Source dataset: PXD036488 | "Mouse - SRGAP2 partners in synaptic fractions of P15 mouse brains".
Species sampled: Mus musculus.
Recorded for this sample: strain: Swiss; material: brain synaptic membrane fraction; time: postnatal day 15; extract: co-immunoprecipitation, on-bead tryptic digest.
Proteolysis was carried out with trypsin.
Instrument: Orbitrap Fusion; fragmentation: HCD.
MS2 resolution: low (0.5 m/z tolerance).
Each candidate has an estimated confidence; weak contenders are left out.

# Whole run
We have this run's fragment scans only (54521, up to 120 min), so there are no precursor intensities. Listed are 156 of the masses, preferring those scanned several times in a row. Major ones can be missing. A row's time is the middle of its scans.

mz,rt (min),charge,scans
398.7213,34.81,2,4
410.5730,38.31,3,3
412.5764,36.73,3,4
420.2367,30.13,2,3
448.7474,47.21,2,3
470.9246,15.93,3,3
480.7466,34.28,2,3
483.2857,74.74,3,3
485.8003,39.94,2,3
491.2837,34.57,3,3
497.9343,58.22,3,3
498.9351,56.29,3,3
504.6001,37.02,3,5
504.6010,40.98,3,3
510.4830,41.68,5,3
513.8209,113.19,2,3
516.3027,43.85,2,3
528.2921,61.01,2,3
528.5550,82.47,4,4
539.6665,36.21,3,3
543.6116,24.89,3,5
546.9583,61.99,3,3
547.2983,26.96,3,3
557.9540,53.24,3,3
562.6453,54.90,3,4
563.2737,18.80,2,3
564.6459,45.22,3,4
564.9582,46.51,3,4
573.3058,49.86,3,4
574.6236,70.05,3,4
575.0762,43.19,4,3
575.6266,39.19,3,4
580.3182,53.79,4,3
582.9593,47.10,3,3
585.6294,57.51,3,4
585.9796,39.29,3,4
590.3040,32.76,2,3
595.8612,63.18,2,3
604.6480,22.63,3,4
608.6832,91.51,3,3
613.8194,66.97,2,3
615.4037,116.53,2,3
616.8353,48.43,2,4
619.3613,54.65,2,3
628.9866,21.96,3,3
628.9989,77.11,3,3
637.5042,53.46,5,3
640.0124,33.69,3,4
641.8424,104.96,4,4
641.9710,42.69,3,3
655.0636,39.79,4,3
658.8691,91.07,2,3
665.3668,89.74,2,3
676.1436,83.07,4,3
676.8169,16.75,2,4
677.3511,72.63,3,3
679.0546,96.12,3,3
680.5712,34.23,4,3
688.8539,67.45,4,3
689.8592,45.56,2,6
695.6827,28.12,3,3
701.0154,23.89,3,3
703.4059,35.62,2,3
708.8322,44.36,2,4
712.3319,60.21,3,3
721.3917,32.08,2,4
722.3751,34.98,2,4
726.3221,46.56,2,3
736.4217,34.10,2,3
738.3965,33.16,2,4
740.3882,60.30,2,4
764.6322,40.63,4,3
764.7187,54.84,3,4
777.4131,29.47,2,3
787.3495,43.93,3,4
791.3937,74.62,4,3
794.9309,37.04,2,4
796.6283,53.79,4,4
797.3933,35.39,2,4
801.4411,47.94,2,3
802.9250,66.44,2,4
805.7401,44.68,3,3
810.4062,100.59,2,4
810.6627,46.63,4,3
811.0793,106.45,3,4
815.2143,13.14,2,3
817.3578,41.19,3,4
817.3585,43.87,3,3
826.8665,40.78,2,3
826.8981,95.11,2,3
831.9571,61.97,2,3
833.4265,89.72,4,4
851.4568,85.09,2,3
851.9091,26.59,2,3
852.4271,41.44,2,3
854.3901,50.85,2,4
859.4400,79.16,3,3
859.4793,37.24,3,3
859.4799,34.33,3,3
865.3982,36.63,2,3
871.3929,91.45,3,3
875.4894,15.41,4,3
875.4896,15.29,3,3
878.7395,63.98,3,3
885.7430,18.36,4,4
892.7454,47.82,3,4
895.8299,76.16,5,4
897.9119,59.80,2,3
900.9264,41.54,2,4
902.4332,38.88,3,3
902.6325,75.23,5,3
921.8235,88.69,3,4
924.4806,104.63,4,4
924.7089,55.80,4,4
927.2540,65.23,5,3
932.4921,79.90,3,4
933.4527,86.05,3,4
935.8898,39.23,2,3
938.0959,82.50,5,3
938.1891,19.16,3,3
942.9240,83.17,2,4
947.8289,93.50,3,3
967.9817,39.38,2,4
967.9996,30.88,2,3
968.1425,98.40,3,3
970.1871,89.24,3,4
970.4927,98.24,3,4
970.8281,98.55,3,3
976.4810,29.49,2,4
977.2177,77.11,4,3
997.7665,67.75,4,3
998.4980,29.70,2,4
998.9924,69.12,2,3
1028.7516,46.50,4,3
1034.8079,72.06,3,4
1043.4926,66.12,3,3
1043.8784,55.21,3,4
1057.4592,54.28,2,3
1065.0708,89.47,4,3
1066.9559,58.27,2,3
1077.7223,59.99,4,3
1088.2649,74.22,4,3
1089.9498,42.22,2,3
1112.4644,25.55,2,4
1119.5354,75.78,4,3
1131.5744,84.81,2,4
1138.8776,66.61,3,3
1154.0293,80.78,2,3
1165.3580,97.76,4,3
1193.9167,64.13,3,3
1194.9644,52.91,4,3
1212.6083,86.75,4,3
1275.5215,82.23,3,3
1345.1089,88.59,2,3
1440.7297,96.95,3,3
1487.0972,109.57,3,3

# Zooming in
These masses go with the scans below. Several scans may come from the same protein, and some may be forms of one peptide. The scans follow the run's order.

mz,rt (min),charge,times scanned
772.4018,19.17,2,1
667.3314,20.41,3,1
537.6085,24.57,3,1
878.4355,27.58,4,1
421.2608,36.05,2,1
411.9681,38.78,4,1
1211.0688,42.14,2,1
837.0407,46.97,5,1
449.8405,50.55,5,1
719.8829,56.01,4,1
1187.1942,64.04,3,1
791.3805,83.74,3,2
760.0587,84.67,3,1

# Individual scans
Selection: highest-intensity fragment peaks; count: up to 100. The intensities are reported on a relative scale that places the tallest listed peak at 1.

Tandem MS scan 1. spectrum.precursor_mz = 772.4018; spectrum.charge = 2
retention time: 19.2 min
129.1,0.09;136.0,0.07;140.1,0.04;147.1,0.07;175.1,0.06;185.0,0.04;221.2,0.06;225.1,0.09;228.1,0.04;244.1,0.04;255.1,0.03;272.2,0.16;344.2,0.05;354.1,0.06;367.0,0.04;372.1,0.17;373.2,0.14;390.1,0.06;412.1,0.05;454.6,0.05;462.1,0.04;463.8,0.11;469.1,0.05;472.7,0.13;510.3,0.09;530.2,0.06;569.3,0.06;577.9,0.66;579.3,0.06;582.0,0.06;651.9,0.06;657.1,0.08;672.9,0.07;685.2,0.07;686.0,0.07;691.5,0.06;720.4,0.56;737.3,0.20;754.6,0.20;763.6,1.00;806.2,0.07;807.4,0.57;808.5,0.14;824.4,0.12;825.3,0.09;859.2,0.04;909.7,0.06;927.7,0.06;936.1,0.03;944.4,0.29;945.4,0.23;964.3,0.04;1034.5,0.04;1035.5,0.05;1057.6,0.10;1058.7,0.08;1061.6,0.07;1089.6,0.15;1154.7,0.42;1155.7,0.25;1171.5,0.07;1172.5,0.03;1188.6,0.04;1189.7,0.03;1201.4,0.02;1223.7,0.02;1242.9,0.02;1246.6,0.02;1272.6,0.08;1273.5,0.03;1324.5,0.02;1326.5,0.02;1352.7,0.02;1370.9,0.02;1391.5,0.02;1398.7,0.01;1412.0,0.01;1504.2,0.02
ID: SSGGTPLHSPLHTPR
P(correct): 0.99
Peak annotations:
- a(2), 147.1
- y(2)-NH3, 255.1
- y(2), 272.2
- b(5)-H2O, 372.1
- y(3), 373.2
- b(5), 390.1
- y(8)-H2O++, 463.8
- b(6)-H2O, 469.1
- y(8)++, 472.7
- y(4), 510.3
- y(10)++, 577.9
- y(12)++, 657.1
- y(6), 720.4
- b(8), 737.3
- parent-H2O++, 763.6
- y(7), 807.4
- y(7) 13C, 808.5
- b(9), 824.4
- y(8), 944.4
- b(11), 1034.5
- y(9), 1057.6
- y(9) 13C, 1058.7
- y(10), 1154.7
- y(10) 13C, 1155.7
- b(12), 1171.5
- b(12) 13C, 1172.5
- b(13), 1272.6
- b(13) 13C, 1273.5

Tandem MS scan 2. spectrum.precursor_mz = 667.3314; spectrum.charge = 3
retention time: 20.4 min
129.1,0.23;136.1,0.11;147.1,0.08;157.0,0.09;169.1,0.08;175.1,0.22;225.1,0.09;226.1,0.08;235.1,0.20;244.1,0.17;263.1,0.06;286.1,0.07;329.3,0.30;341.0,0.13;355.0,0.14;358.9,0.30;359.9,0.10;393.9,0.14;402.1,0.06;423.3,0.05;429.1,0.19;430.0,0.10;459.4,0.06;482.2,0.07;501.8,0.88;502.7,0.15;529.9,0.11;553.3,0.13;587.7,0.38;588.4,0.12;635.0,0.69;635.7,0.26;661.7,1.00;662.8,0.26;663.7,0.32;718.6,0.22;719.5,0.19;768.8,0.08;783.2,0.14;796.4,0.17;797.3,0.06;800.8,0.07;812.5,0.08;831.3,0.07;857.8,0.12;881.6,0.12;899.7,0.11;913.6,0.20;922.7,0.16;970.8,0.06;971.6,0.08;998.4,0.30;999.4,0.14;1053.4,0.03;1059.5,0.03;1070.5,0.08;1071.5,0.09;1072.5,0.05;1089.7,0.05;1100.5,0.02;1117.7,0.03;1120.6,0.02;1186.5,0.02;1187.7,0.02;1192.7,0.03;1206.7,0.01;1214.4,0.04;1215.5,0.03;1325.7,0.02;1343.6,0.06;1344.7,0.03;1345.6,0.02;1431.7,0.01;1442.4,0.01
ID: REGPIGGESDSEEVRNIR
P(correct): 0.99
Peak annotations:
- a(1), 129.1
- y(1)-H2O, 157.0
- y(1), 175.1
- b(2), 286.1
- y(5)++, 329.3
- y(6)++, 393.9
- y(3), 402.1
- b(4)-NH3, 423.3
- y(8)++, 501.8
- b(5), 553.3
- parent-H2O+++, 661.7
- b(13)-H2O++ or b(13)-NH3++, 663.7
- b(8), 796.4
- b(8) 13C, 797.3
- y(16)++, 857.8
- b(17)++ or y(17)-H2O++, 913.6
- y(17)++, 922.7
- b(10), 998.4
- b(10) 13C, 999.4
- y(9)-NH3, 1100.5
- y(9), 1117.7
- b(12), 1214.4
- b(12) 13C, 1215.5
- b(13), 1343.6
- b(13) 13C, 1344.7

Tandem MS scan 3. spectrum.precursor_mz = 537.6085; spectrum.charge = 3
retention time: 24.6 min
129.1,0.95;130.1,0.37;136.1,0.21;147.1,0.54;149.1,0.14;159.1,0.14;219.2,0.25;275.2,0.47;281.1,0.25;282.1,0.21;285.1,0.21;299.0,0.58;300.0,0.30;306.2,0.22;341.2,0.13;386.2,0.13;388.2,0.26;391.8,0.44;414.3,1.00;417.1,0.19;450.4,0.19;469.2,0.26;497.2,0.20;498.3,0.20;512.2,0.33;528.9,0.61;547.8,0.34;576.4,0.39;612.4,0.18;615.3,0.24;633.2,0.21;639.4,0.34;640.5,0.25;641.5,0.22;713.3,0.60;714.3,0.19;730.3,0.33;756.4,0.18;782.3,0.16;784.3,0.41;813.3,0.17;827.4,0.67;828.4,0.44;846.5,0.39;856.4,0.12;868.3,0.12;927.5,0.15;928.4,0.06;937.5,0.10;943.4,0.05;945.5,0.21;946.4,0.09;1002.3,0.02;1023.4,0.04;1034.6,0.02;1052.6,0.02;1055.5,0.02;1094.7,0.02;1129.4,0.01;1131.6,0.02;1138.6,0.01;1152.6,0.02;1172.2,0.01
ID: RQPDSEAPDLNQLK
P(correct): 0.99
Peak annotations:
- a(1) or y(1)-H2O, 129.1
- y(1), 147.1
- b(2), 285.1
- y(3), 388.2
- y(7)++, 414.3
- a(4), 469.2
- b(4), 497.2
- b(11)++, 612.4
- y(5) or y(11)++, 615.3
- b(6), 713.3
- b(6) 13C, 714.3
- y(6), 730.3
- b(7), 784.3
- y(7), 827.4
- y(7) 13C, 828.4

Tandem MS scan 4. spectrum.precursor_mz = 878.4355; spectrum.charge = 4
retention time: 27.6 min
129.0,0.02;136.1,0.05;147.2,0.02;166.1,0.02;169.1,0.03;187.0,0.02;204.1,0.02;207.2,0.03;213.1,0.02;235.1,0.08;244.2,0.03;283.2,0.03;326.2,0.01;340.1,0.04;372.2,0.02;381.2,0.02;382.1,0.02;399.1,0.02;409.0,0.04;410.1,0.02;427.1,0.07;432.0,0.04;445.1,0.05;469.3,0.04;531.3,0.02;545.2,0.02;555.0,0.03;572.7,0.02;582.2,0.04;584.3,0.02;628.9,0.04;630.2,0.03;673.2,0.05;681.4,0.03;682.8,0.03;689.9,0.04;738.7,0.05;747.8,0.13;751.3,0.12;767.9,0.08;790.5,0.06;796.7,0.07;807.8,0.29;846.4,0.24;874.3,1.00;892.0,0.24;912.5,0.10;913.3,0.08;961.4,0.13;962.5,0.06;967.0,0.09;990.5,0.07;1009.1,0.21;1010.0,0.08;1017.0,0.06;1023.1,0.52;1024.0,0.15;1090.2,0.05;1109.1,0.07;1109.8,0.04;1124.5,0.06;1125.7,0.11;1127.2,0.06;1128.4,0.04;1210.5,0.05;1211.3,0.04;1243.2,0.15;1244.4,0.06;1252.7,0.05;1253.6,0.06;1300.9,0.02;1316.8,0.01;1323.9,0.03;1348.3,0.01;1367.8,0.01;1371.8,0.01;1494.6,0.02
ID: EGGGGSPAYHLPHPHPHPPQHAQYVGPYRLEK
P(correct): 0.99
Peak annotations:
- y(1)-H2O, 129.0
- Imm-Y, 136.1
- y(1), 147.2
- b(2)-H2O, 169.1
- b(2), 187.0
- b(3), 244.2
- b(5)-H2O, 340.1
- y(3)-NH3, 372.2
- b(6)-H2O, 427.1
- y(7)++, 432.0
- b(6), 445.1
- b(15)++ or b(22)-H2O+++, 747.8
- y(19)+++, 751.3
- parent-H2O++++, 874.3
- y(15)++, 892.0
- y(23)+++, 912.5
- y(8), 961.4
- y(8) 13C, 962.5
- y(24)+++, 967.0
- y(17)++, 1009.1
- y(26)+++, 1023.1
- y(9), 1124.5
- y(21)++, 1243.2
- y(10), 1252.7
- b(15), 1494.6

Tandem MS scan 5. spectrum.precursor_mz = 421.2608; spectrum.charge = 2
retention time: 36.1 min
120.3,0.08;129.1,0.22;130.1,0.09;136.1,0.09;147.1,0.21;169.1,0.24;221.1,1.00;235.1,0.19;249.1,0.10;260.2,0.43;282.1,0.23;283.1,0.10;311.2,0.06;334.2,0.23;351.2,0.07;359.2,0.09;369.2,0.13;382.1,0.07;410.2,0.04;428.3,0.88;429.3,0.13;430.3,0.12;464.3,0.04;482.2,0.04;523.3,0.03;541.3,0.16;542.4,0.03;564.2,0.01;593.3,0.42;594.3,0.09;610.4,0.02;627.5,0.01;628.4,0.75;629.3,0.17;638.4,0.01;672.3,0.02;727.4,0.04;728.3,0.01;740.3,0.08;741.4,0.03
ID: GGVSLPALK
P(correct): 0.98
Peak annotations:
- y(1)-H2O, 129.1
- y(1), 147.1
- y(2), 260.2
- y(4)-H2O, 410.2
- y(4), 428.3
- y(4) 13C, 429.3
- y(5)-H2O, 523.3
- y(5), 541.3
- y(5) 13C, 542.4
- y(6)-H2O, 610.4
- y(6), 628.4
- y(6) 13C, 629.3
- y(7), 727.4
- y(7) 13C, 728.3

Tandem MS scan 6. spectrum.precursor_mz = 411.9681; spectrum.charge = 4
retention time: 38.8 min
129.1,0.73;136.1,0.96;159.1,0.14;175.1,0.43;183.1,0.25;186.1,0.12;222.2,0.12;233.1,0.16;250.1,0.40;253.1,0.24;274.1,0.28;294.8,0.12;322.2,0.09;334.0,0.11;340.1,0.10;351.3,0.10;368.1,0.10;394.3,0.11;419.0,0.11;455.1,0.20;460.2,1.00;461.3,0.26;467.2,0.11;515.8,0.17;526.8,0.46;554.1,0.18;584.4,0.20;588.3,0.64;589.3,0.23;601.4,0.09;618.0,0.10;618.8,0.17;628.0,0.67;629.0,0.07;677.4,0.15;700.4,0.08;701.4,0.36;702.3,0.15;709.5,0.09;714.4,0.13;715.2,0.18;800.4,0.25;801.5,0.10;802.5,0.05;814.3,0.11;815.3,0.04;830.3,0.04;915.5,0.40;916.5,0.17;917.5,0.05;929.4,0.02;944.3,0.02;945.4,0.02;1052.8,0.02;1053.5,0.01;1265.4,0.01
ID: LNYSDHDVIKWVR
P(correct): 0.99
Peak annotations:
- Imm-Y, 136.1
- Imm-W, 159.1
- y(1), 175.1
- y(2), 274.1
- y(4)++, 294.8
- y(5)++, 351.3
- y(10)+++, 419.0
- y(3), 460.2
- y(3) 13C, 461.3
- y(8)++, 526.8
- y(9)++ or b(10)-H2O++, 584.4
- y(4), 588.3
- y(4) 13C, 589.3
- y(10)-H2O++, 618.8
- y(10)++, 628.0
- b(11)-H2O++, 677.4
- y(11)-H2O++, 700.4
- y(5), 701.4
- y(5) 13C, 702.3
- y(11)++, 709.5
- y(6), 800.4
- y(6) 13C, 801.5
- y(7), 915.5
- y(7) 13C, 916.5
- b(8), 944.3

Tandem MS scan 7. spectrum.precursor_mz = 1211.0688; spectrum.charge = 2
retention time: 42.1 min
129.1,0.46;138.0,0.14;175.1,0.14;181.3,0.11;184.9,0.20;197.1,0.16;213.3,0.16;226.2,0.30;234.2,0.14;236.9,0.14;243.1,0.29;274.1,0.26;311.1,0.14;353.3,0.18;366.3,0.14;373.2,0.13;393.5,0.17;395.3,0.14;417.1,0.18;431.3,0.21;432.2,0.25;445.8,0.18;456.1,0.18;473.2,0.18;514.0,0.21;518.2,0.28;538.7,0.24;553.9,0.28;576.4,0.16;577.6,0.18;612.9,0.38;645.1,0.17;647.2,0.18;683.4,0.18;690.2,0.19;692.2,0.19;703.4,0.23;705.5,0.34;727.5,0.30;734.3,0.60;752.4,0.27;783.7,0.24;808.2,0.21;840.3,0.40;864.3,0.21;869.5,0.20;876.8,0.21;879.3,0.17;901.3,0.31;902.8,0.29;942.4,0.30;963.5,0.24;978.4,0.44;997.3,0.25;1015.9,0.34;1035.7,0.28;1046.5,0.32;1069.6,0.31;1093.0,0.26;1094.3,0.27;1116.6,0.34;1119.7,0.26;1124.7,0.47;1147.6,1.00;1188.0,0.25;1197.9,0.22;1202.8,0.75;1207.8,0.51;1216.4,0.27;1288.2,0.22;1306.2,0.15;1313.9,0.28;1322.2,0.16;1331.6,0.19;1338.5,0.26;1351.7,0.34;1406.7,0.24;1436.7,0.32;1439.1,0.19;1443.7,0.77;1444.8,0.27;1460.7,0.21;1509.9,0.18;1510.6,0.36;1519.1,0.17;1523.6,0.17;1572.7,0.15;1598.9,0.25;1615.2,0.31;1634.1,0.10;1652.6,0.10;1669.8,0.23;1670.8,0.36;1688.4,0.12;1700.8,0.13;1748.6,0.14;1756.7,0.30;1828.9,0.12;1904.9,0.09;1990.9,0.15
ID: SPVFSFSPEPGAGDEARGGGSPTSK
P(correct): 0.99
Peak annotations:
- y(1)-H2O, 129.1
- b(2), 184.9
- y(2), 234.2
- b(4), 431.3
- y(4), 432.2
- b(5), 518.2
- y(6), 576.4
- b(6)-H2O, 647.2
- y(8), 690.2
- b(7)-H2O, 734.3
- b(7), 752.4
- b(9), 978.4
- y(11), 1046.5
- y(22)++, 1069.6
- y(16), 1443.7
- y(16) 13C, 1444.8
- y(17), 1572.7
- y(18), 1669.8
- y(19), 1756.7
- b(19)-NH3, 1828.9
- y(21), 1990.9

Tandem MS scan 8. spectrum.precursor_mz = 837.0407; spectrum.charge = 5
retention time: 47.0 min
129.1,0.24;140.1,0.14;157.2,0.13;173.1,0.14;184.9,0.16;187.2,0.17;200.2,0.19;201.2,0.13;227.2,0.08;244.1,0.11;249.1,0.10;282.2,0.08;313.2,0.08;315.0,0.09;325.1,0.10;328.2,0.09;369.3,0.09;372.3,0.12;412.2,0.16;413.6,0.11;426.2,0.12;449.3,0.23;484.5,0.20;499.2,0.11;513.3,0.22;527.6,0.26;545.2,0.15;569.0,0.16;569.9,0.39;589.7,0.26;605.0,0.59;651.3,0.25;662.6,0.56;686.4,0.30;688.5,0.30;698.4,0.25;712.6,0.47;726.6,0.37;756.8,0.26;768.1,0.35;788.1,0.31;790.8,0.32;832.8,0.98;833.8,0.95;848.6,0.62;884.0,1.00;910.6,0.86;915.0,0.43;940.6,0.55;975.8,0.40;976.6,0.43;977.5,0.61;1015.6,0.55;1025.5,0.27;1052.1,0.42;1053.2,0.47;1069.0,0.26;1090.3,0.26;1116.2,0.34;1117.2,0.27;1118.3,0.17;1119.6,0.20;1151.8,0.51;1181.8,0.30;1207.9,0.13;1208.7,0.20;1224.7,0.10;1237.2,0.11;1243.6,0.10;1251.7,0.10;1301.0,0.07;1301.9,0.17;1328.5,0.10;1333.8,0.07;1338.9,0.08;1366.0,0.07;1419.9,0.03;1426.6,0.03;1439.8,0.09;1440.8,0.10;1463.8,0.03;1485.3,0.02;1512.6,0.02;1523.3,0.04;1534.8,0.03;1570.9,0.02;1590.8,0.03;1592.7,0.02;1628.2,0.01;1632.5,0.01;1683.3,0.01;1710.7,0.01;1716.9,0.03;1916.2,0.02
ID: RVVETIQAQLLSTHDQPSVQALADEKN(deam)GAQTRPAGTPPR
P(correct): 0.90
Peak annotations:
- y(1)-H2O, 157.2
- y(3), 369.3
- b(7)++, 413.6
- y(8)++, 426.2
- b(8)++, 449.3
- b(4), 484.5
- b(9)++, 513.3
- b(10)++, 569.9
- y(12)++, 605.0
- y(19)+++, 651.3
- y(13)++, 662.6
- b(6), 698.4
- y(14)++ or y(21)+++, 726.6
- b(21)+++, 768.1
- y(23)+++, 788.1
- y(15)++, 790.8
- y(16)++, 848.6
- y(17)++, 884.0
- b(16)++, 910.6
- y(26)+++, 915.0
- y(18)++, 940.6
- y(19)++, 975.8
- y(28)+++, 977.5
- y(29)+++, 1015.6
- b(9), 1025.5
- b(19)++, 1052.1
- y(30)+++, 1053.2
- b(20)++, 1116.2
- y(11) or b(21)++, 1151.8
- y(23)++, 1181.8
- y(12), 1208.7
- b(23)++, 1243.6
- b(11), 1251.7
- b(24)++, 1301.0
- b(12), 1338.9
- b(25)++, 1366.0
- b(13), 1439.8
- b(13) 13C, 1440.8

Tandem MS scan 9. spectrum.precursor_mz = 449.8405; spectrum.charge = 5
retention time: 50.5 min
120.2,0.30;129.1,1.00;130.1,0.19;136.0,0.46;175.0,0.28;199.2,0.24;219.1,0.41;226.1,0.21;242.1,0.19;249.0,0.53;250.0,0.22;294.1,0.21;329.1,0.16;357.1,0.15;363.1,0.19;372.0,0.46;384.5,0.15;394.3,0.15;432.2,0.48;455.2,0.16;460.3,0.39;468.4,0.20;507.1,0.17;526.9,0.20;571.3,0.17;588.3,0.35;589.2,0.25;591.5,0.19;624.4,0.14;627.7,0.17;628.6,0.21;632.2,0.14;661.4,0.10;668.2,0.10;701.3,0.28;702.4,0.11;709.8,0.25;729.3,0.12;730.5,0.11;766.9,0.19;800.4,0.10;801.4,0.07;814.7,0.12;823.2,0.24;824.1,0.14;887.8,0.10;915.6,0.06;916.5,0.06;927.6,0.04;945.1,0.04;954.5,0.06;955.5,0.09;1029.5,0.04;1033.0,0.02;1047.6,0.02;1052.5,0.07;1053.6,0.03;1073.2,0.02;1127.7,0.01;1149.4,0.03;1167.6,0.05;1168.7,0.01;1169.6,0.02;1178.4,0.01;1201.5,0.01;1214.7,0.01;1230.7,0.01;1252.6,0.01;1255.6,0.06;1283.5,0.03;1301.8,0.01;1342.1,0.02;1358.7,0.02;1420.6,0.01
Compared with scan 6, the neutral mass is about 600.32 Da heavier. Shared peaks include that scan's y(3), y(4), y(5), y(6), y(7), y(8)++, y(10)++ and y(11)++.
ID: VFEPKLNYSDHDVIKWVR
P(correct): 0.99
Peak annotations:
- Imm-F, 120.2
- Imm-Y, 136.0
- y(1), 175.0
- a(2), 219.1
- b(4)-H2O, 455.2
- y(3), 460.3
- y(8)++, 526.9
- y(4)-NH3, 571.3
- y(4), 588.3
- y(10)++, 627.7
- y(5), 701.3
- y(5) 13C, 702.4
- y(11)++, 709.8
- y(6), 800.4
- y(13)++, 823.2
- y(7), 915.6
- y(8), 1052.5
- y(8) 13C, 1053.6
- y(9), 1167.6
- y(9) 13C, 1168.7

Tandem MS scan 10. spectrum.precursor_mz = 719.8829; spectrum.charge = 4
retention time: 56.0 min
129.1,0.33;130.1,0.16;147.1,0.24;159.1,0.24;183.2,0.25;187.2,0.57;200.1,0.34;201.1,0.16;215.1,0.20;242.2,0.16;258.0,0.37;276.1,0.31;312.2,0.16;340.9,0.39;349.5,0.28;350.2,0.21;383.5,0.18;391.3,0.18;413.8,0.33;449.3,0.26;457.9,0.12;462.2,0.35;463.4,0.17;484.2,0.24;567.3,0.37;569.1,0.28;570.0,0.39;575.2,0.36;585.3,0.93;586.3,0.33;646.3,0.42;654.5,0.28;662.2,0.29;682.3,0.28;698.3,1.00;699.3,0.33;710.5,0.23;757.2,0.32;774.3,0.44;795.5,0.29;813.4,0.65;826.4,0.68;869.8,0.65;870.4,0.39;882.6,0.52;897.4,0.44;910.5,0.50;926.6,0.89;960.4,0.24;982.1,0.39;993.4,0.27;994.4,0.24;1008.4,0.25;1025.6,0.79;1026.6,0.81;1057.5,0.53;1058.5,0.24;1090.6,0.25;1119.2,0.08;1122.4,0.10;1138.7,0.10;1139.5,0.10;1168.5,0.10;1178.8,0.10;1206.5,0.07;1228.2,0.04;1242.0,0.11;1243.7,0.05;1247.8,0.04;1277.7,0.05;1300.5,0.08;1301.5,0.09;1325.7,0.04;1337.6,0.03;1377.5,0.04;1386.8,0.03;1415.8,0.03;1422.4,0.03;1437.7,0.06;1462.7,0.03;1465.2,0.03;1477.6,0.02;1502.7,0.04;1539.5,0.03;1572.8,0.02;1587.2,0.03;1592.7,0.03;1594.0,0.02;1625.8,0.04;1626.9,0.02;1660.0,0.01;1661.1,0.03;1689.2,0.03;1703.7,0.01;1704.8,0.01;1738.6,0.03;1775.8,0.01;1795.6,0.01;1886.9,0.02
Compared with scan 8, the neutral mass is about 1304.66 Da lighter. Recurring here: scan 8's b(6), b(7)++, b(8)++, b(9), b(10)++, b(16)++, b(23)++ and b(24)++.
ID: RVVETIQAQLLSTHDQPSVQALADEK
P(correct): 0.99
Peak annotations:
- a(1) or y(1)-H2O, 129.1
- y(1), 147.1
- y(2)-H2O, 258.0
- y(2), 276.1
- y(3), 391.3
- b(7)++, 413.8
- b(8)++, 449.3
- y(4), 462.2
- b(4), 484.2
- b(10)++, 570.0
- y(5), 575.2
- b(5), 585.3
- b(5) 13C, 586.3
- y(6), 646.3
- b(6), 698.3
- b(6) 13C, 699.3
- y(13)-H2O++, 710.5
- y(7), 774.3
- y(15)++, 813.4
- b(7), 826.4
- y(16)++, 869.8
- b(8), 897.4
- b(16)++, 910.5
- y(17)++, 926.6
- y(9), 960.4
- b(9)-NH3, 1008.4
- b(9), 1025.6
- y(10), 1057.5
- y(10) 13C, 1058.5
- b(10), 1138.7
- y(11)-NH3, 1168.5
- b(23)++, 1243.7
- y(12), 1300.5
- b(24)++, 1301.5
- y(13), 1437.7
- y(15), 1625.8
- y(15) 13C, 1626.9

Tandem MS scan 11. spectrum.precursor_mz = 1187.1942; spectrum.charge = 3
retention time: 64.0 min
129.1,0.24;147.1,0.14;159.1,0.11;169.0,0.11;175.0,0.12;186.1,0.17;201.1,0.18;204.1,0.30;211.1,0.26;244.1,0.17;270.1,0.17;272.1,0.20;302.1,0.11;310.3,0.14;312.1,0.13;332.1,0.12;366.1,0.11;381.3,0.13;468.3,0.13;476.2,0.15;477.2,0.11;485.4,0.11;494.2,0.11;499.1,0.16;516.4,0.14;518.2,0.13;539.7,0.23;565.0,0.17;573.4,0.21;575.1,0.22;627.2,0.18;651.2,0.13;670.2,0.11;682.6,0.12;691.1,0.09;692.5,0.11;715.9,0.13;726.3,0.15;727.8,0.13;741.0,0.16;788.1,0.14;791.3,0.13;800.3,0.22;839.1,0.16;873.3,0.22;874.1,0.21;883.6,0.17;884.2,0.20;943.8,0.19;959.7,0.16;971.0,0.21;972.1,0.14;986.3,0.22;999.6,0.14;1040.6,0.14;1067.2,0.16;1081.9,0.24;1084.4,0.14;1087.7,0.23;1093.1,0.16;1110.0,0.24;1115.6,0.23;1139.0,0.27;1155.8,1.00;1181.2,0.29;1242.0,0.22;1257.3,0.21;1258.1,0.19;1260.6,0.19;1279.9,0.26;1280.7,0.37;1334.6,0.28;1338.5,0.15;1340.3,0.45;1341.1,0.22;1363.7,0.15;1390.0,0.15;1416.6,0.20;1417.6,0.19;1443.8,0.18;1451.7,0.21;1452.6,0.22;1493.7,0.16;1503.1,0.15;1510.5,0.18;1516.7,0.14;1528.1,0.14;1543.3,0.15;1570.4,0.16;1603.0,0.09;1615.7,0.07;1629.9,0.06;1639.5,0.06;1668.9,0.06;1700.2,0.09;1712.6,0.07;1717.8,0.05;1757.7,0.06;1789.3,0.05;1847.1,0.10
ID: SSSSASSFTSVVEETEGVDGDDTGLESVSSSGTPHK
P(correct): 0.90
Peak annotations:
- y(1)-H2O, 129.1
- y(1), 147.1
- b(2), 175.0
- b(3)-H2O, 244.1
- y(5)++, 270.1
- y(3), 381.3
- y(8), 800.3
- y(10), 986.3
- b(22)++ or y(22)++, 1087.7
- y(11), 1115.6
- parent-H2O+++, 1181.2
- b(16), 1615.7
- b(34)-H2O++, 1629.9

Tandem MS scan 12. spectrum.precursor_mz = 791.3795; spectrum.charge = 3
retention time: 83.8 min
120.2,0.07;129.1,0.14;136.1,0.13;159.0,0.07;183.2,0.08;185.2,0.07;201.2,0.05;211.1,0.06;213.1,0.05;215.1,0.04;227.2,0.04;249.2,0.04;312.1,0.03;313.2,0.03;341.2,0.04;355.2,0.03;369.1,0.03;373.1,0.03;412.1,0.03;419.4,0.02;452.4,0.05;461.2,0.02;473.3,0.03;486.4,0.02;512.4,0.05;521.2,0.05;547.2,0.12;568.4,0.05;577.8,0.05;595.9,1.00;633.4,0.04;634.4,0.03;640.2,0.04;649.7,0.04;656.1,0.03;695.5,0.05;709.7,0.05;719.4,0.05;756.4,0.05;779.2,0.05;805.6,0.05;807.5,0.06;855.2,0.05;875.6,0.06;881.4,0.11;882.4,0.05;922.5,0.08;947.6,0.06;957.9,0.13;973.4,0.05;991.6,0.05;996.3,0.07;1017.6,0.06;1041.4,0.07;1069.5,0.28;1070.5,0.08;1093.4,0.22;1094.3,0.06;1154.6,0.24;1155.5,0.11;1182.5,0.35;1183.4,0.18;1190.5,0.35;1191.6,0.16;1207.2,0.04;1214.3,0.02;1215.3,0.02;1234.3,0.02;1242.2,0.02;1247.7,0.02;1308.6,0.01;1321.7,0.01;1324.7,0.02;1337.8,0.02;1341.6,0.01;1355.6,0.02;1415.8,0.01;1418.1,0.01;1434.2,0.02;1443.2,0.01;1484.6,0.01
ID: FDSERSISFIPPDGEFELMR
P(correct): 0.90
Peak annotations:
- y(9)++, 547.2
- y(10)++, 595.9
- b(11)++, 640.2
- y(7), 881.4
- y(7) 13C, 882.4
- b(8), 922.5
- y(16)++, 947.6
- y(8), 996.3
- a(9), 1041.4
- b(9), 1069.5
- b(9) 13C, 1070.5
- y(9), 1093.4
- y(9) 13C, 1094.3
- b(10), 1182.5
- b(10) 13C, 1183.4
- y(10), 1190.5
- y(10) 13C, 1191.6

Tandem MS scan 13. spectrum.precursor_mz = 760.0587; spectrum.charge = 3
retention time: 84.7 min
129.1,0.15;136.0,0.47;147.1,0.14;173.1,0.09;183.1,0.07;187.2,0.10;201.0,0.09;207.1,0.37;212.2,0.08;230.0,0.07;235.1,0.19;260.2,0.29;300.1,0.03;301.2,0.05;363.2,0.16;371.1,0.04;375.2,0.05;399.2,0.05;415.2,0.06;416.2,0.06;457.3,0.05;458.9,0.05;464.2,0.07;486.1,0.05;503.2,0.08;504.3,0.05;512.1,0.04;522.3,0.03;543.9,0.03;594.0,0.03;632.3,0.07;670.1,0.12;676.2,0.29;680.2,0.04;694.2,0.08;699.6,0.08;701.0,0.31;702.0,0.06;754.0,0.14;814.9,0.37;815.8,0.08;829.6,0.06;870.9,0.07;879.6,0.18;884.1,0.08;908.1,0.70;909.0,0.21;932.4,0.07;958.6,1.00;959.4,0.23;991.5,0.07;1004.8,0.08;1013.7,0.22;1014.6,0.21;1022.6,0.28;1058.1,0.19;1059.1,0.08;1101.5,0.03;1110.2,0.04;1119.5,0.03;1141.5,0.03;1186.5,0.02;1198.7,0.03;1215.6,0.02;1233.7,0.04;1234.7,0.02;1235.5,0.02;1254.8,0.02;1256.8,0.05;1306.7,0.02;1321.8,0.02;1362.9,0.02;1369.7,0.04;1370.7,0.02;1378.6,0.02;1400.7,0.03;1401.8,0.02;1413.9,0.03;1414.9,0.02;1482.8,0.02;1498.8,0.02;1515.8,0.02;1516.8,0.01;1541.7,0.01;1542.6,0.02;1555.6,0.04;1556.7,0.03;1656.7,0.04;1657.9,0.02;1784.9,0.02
ID: YAQTGEIDGELLRSLEQDLK
P(correct): 0.99
Peak annotations:
- y(1)-H2O, 129.1
- Imm-Y, 136.0
- y(1), 147.1
- a(2), 207.1
- b(2), 235.1
- y(2), 260.2
- b(3), 363.2
- y(3), 375.2
- b(4), 464.2
- y(18)-H2O+++, 676.2
- y(12)++, 701.0
- parent-H2O+++, 754.0
- y(14)++, 814.9
- y(15)++ or b(16)-H2O++, 879.6
- y(16)++, 908.1
- y(17)++, 958.6
- y(18)-H2O++, 1013.7
- y(18)++, 1022.6
- y(9), 1101.5
- y(12), 1400.7
- y(12) 13C, 1401.8

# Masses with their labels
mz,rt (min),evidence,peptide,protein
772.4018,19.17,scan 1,SSGGTPLHSPLHTPR,Brsk1
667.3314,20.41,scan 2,REGPIGGESDSEEVRNIR,Mtcl3
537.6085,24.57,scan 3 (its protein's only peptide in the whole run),RQPDSEAPDLNQLK,RIKEN cDNA 2900026A02 gene (A0A1D5RLN6) (rests on one peptide)
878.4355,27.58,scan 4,EGGGGSPAYHLPHPHPHPPQHAQYVGPYRLEK,Brsk1
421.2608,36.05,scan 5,GGVSLPALK,H1-5
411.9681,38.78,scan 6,LNYSDHDVIKWVR,Ap2m1
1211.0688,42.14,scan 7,SPVFSFSPEPGAGDEARGGGSPTSK,Brsk1
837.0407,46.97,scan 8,RVVETIQAQLLSTHDQPSVQALADEKN(deam)GAQTRPAGTPPR,Brsk1
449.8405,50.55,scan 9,VFEPKLNYSDHDVIKWVR,Ap2m1
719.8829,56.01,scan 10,RVVETIQAQLLSTHDQPSVQALADEK,Brsk1
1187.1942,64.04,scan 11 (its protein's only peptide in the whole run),SSSSASSFTSVVEETEGVDGDDTGLESVSSSGTPHK,Rap1gap (rests on one peptide)
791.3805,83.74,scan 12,FDSERSISFIPPDGEFELMR,Ap2m1
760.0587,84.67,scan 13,YAQTGEIDGELLRSLEQDLK,Mtcl3

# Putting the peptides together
- Scans 1, 4, 7, 8 and 10: 5 peptides of Serine/threonine-protein kinase BRSK1 (Brsk1, Q5RJI5). These scans cover residues 7-38, 450-474, 511-525 and 704-742 of its 778 residues.
- Scans 2 and 13: 2 peptides of Microtubule cross-linking factor 3 (Mtcl3, Q6NZL0). These scans cover residues 421-440 and 771-788 of its 945 residues.
- Scans 6, 9 and 12: 3 peptides of AP-2 complex subunit mu (Ap2m1, P84091). These scans cover residues 257-276 and 406-423 of its 435 residues.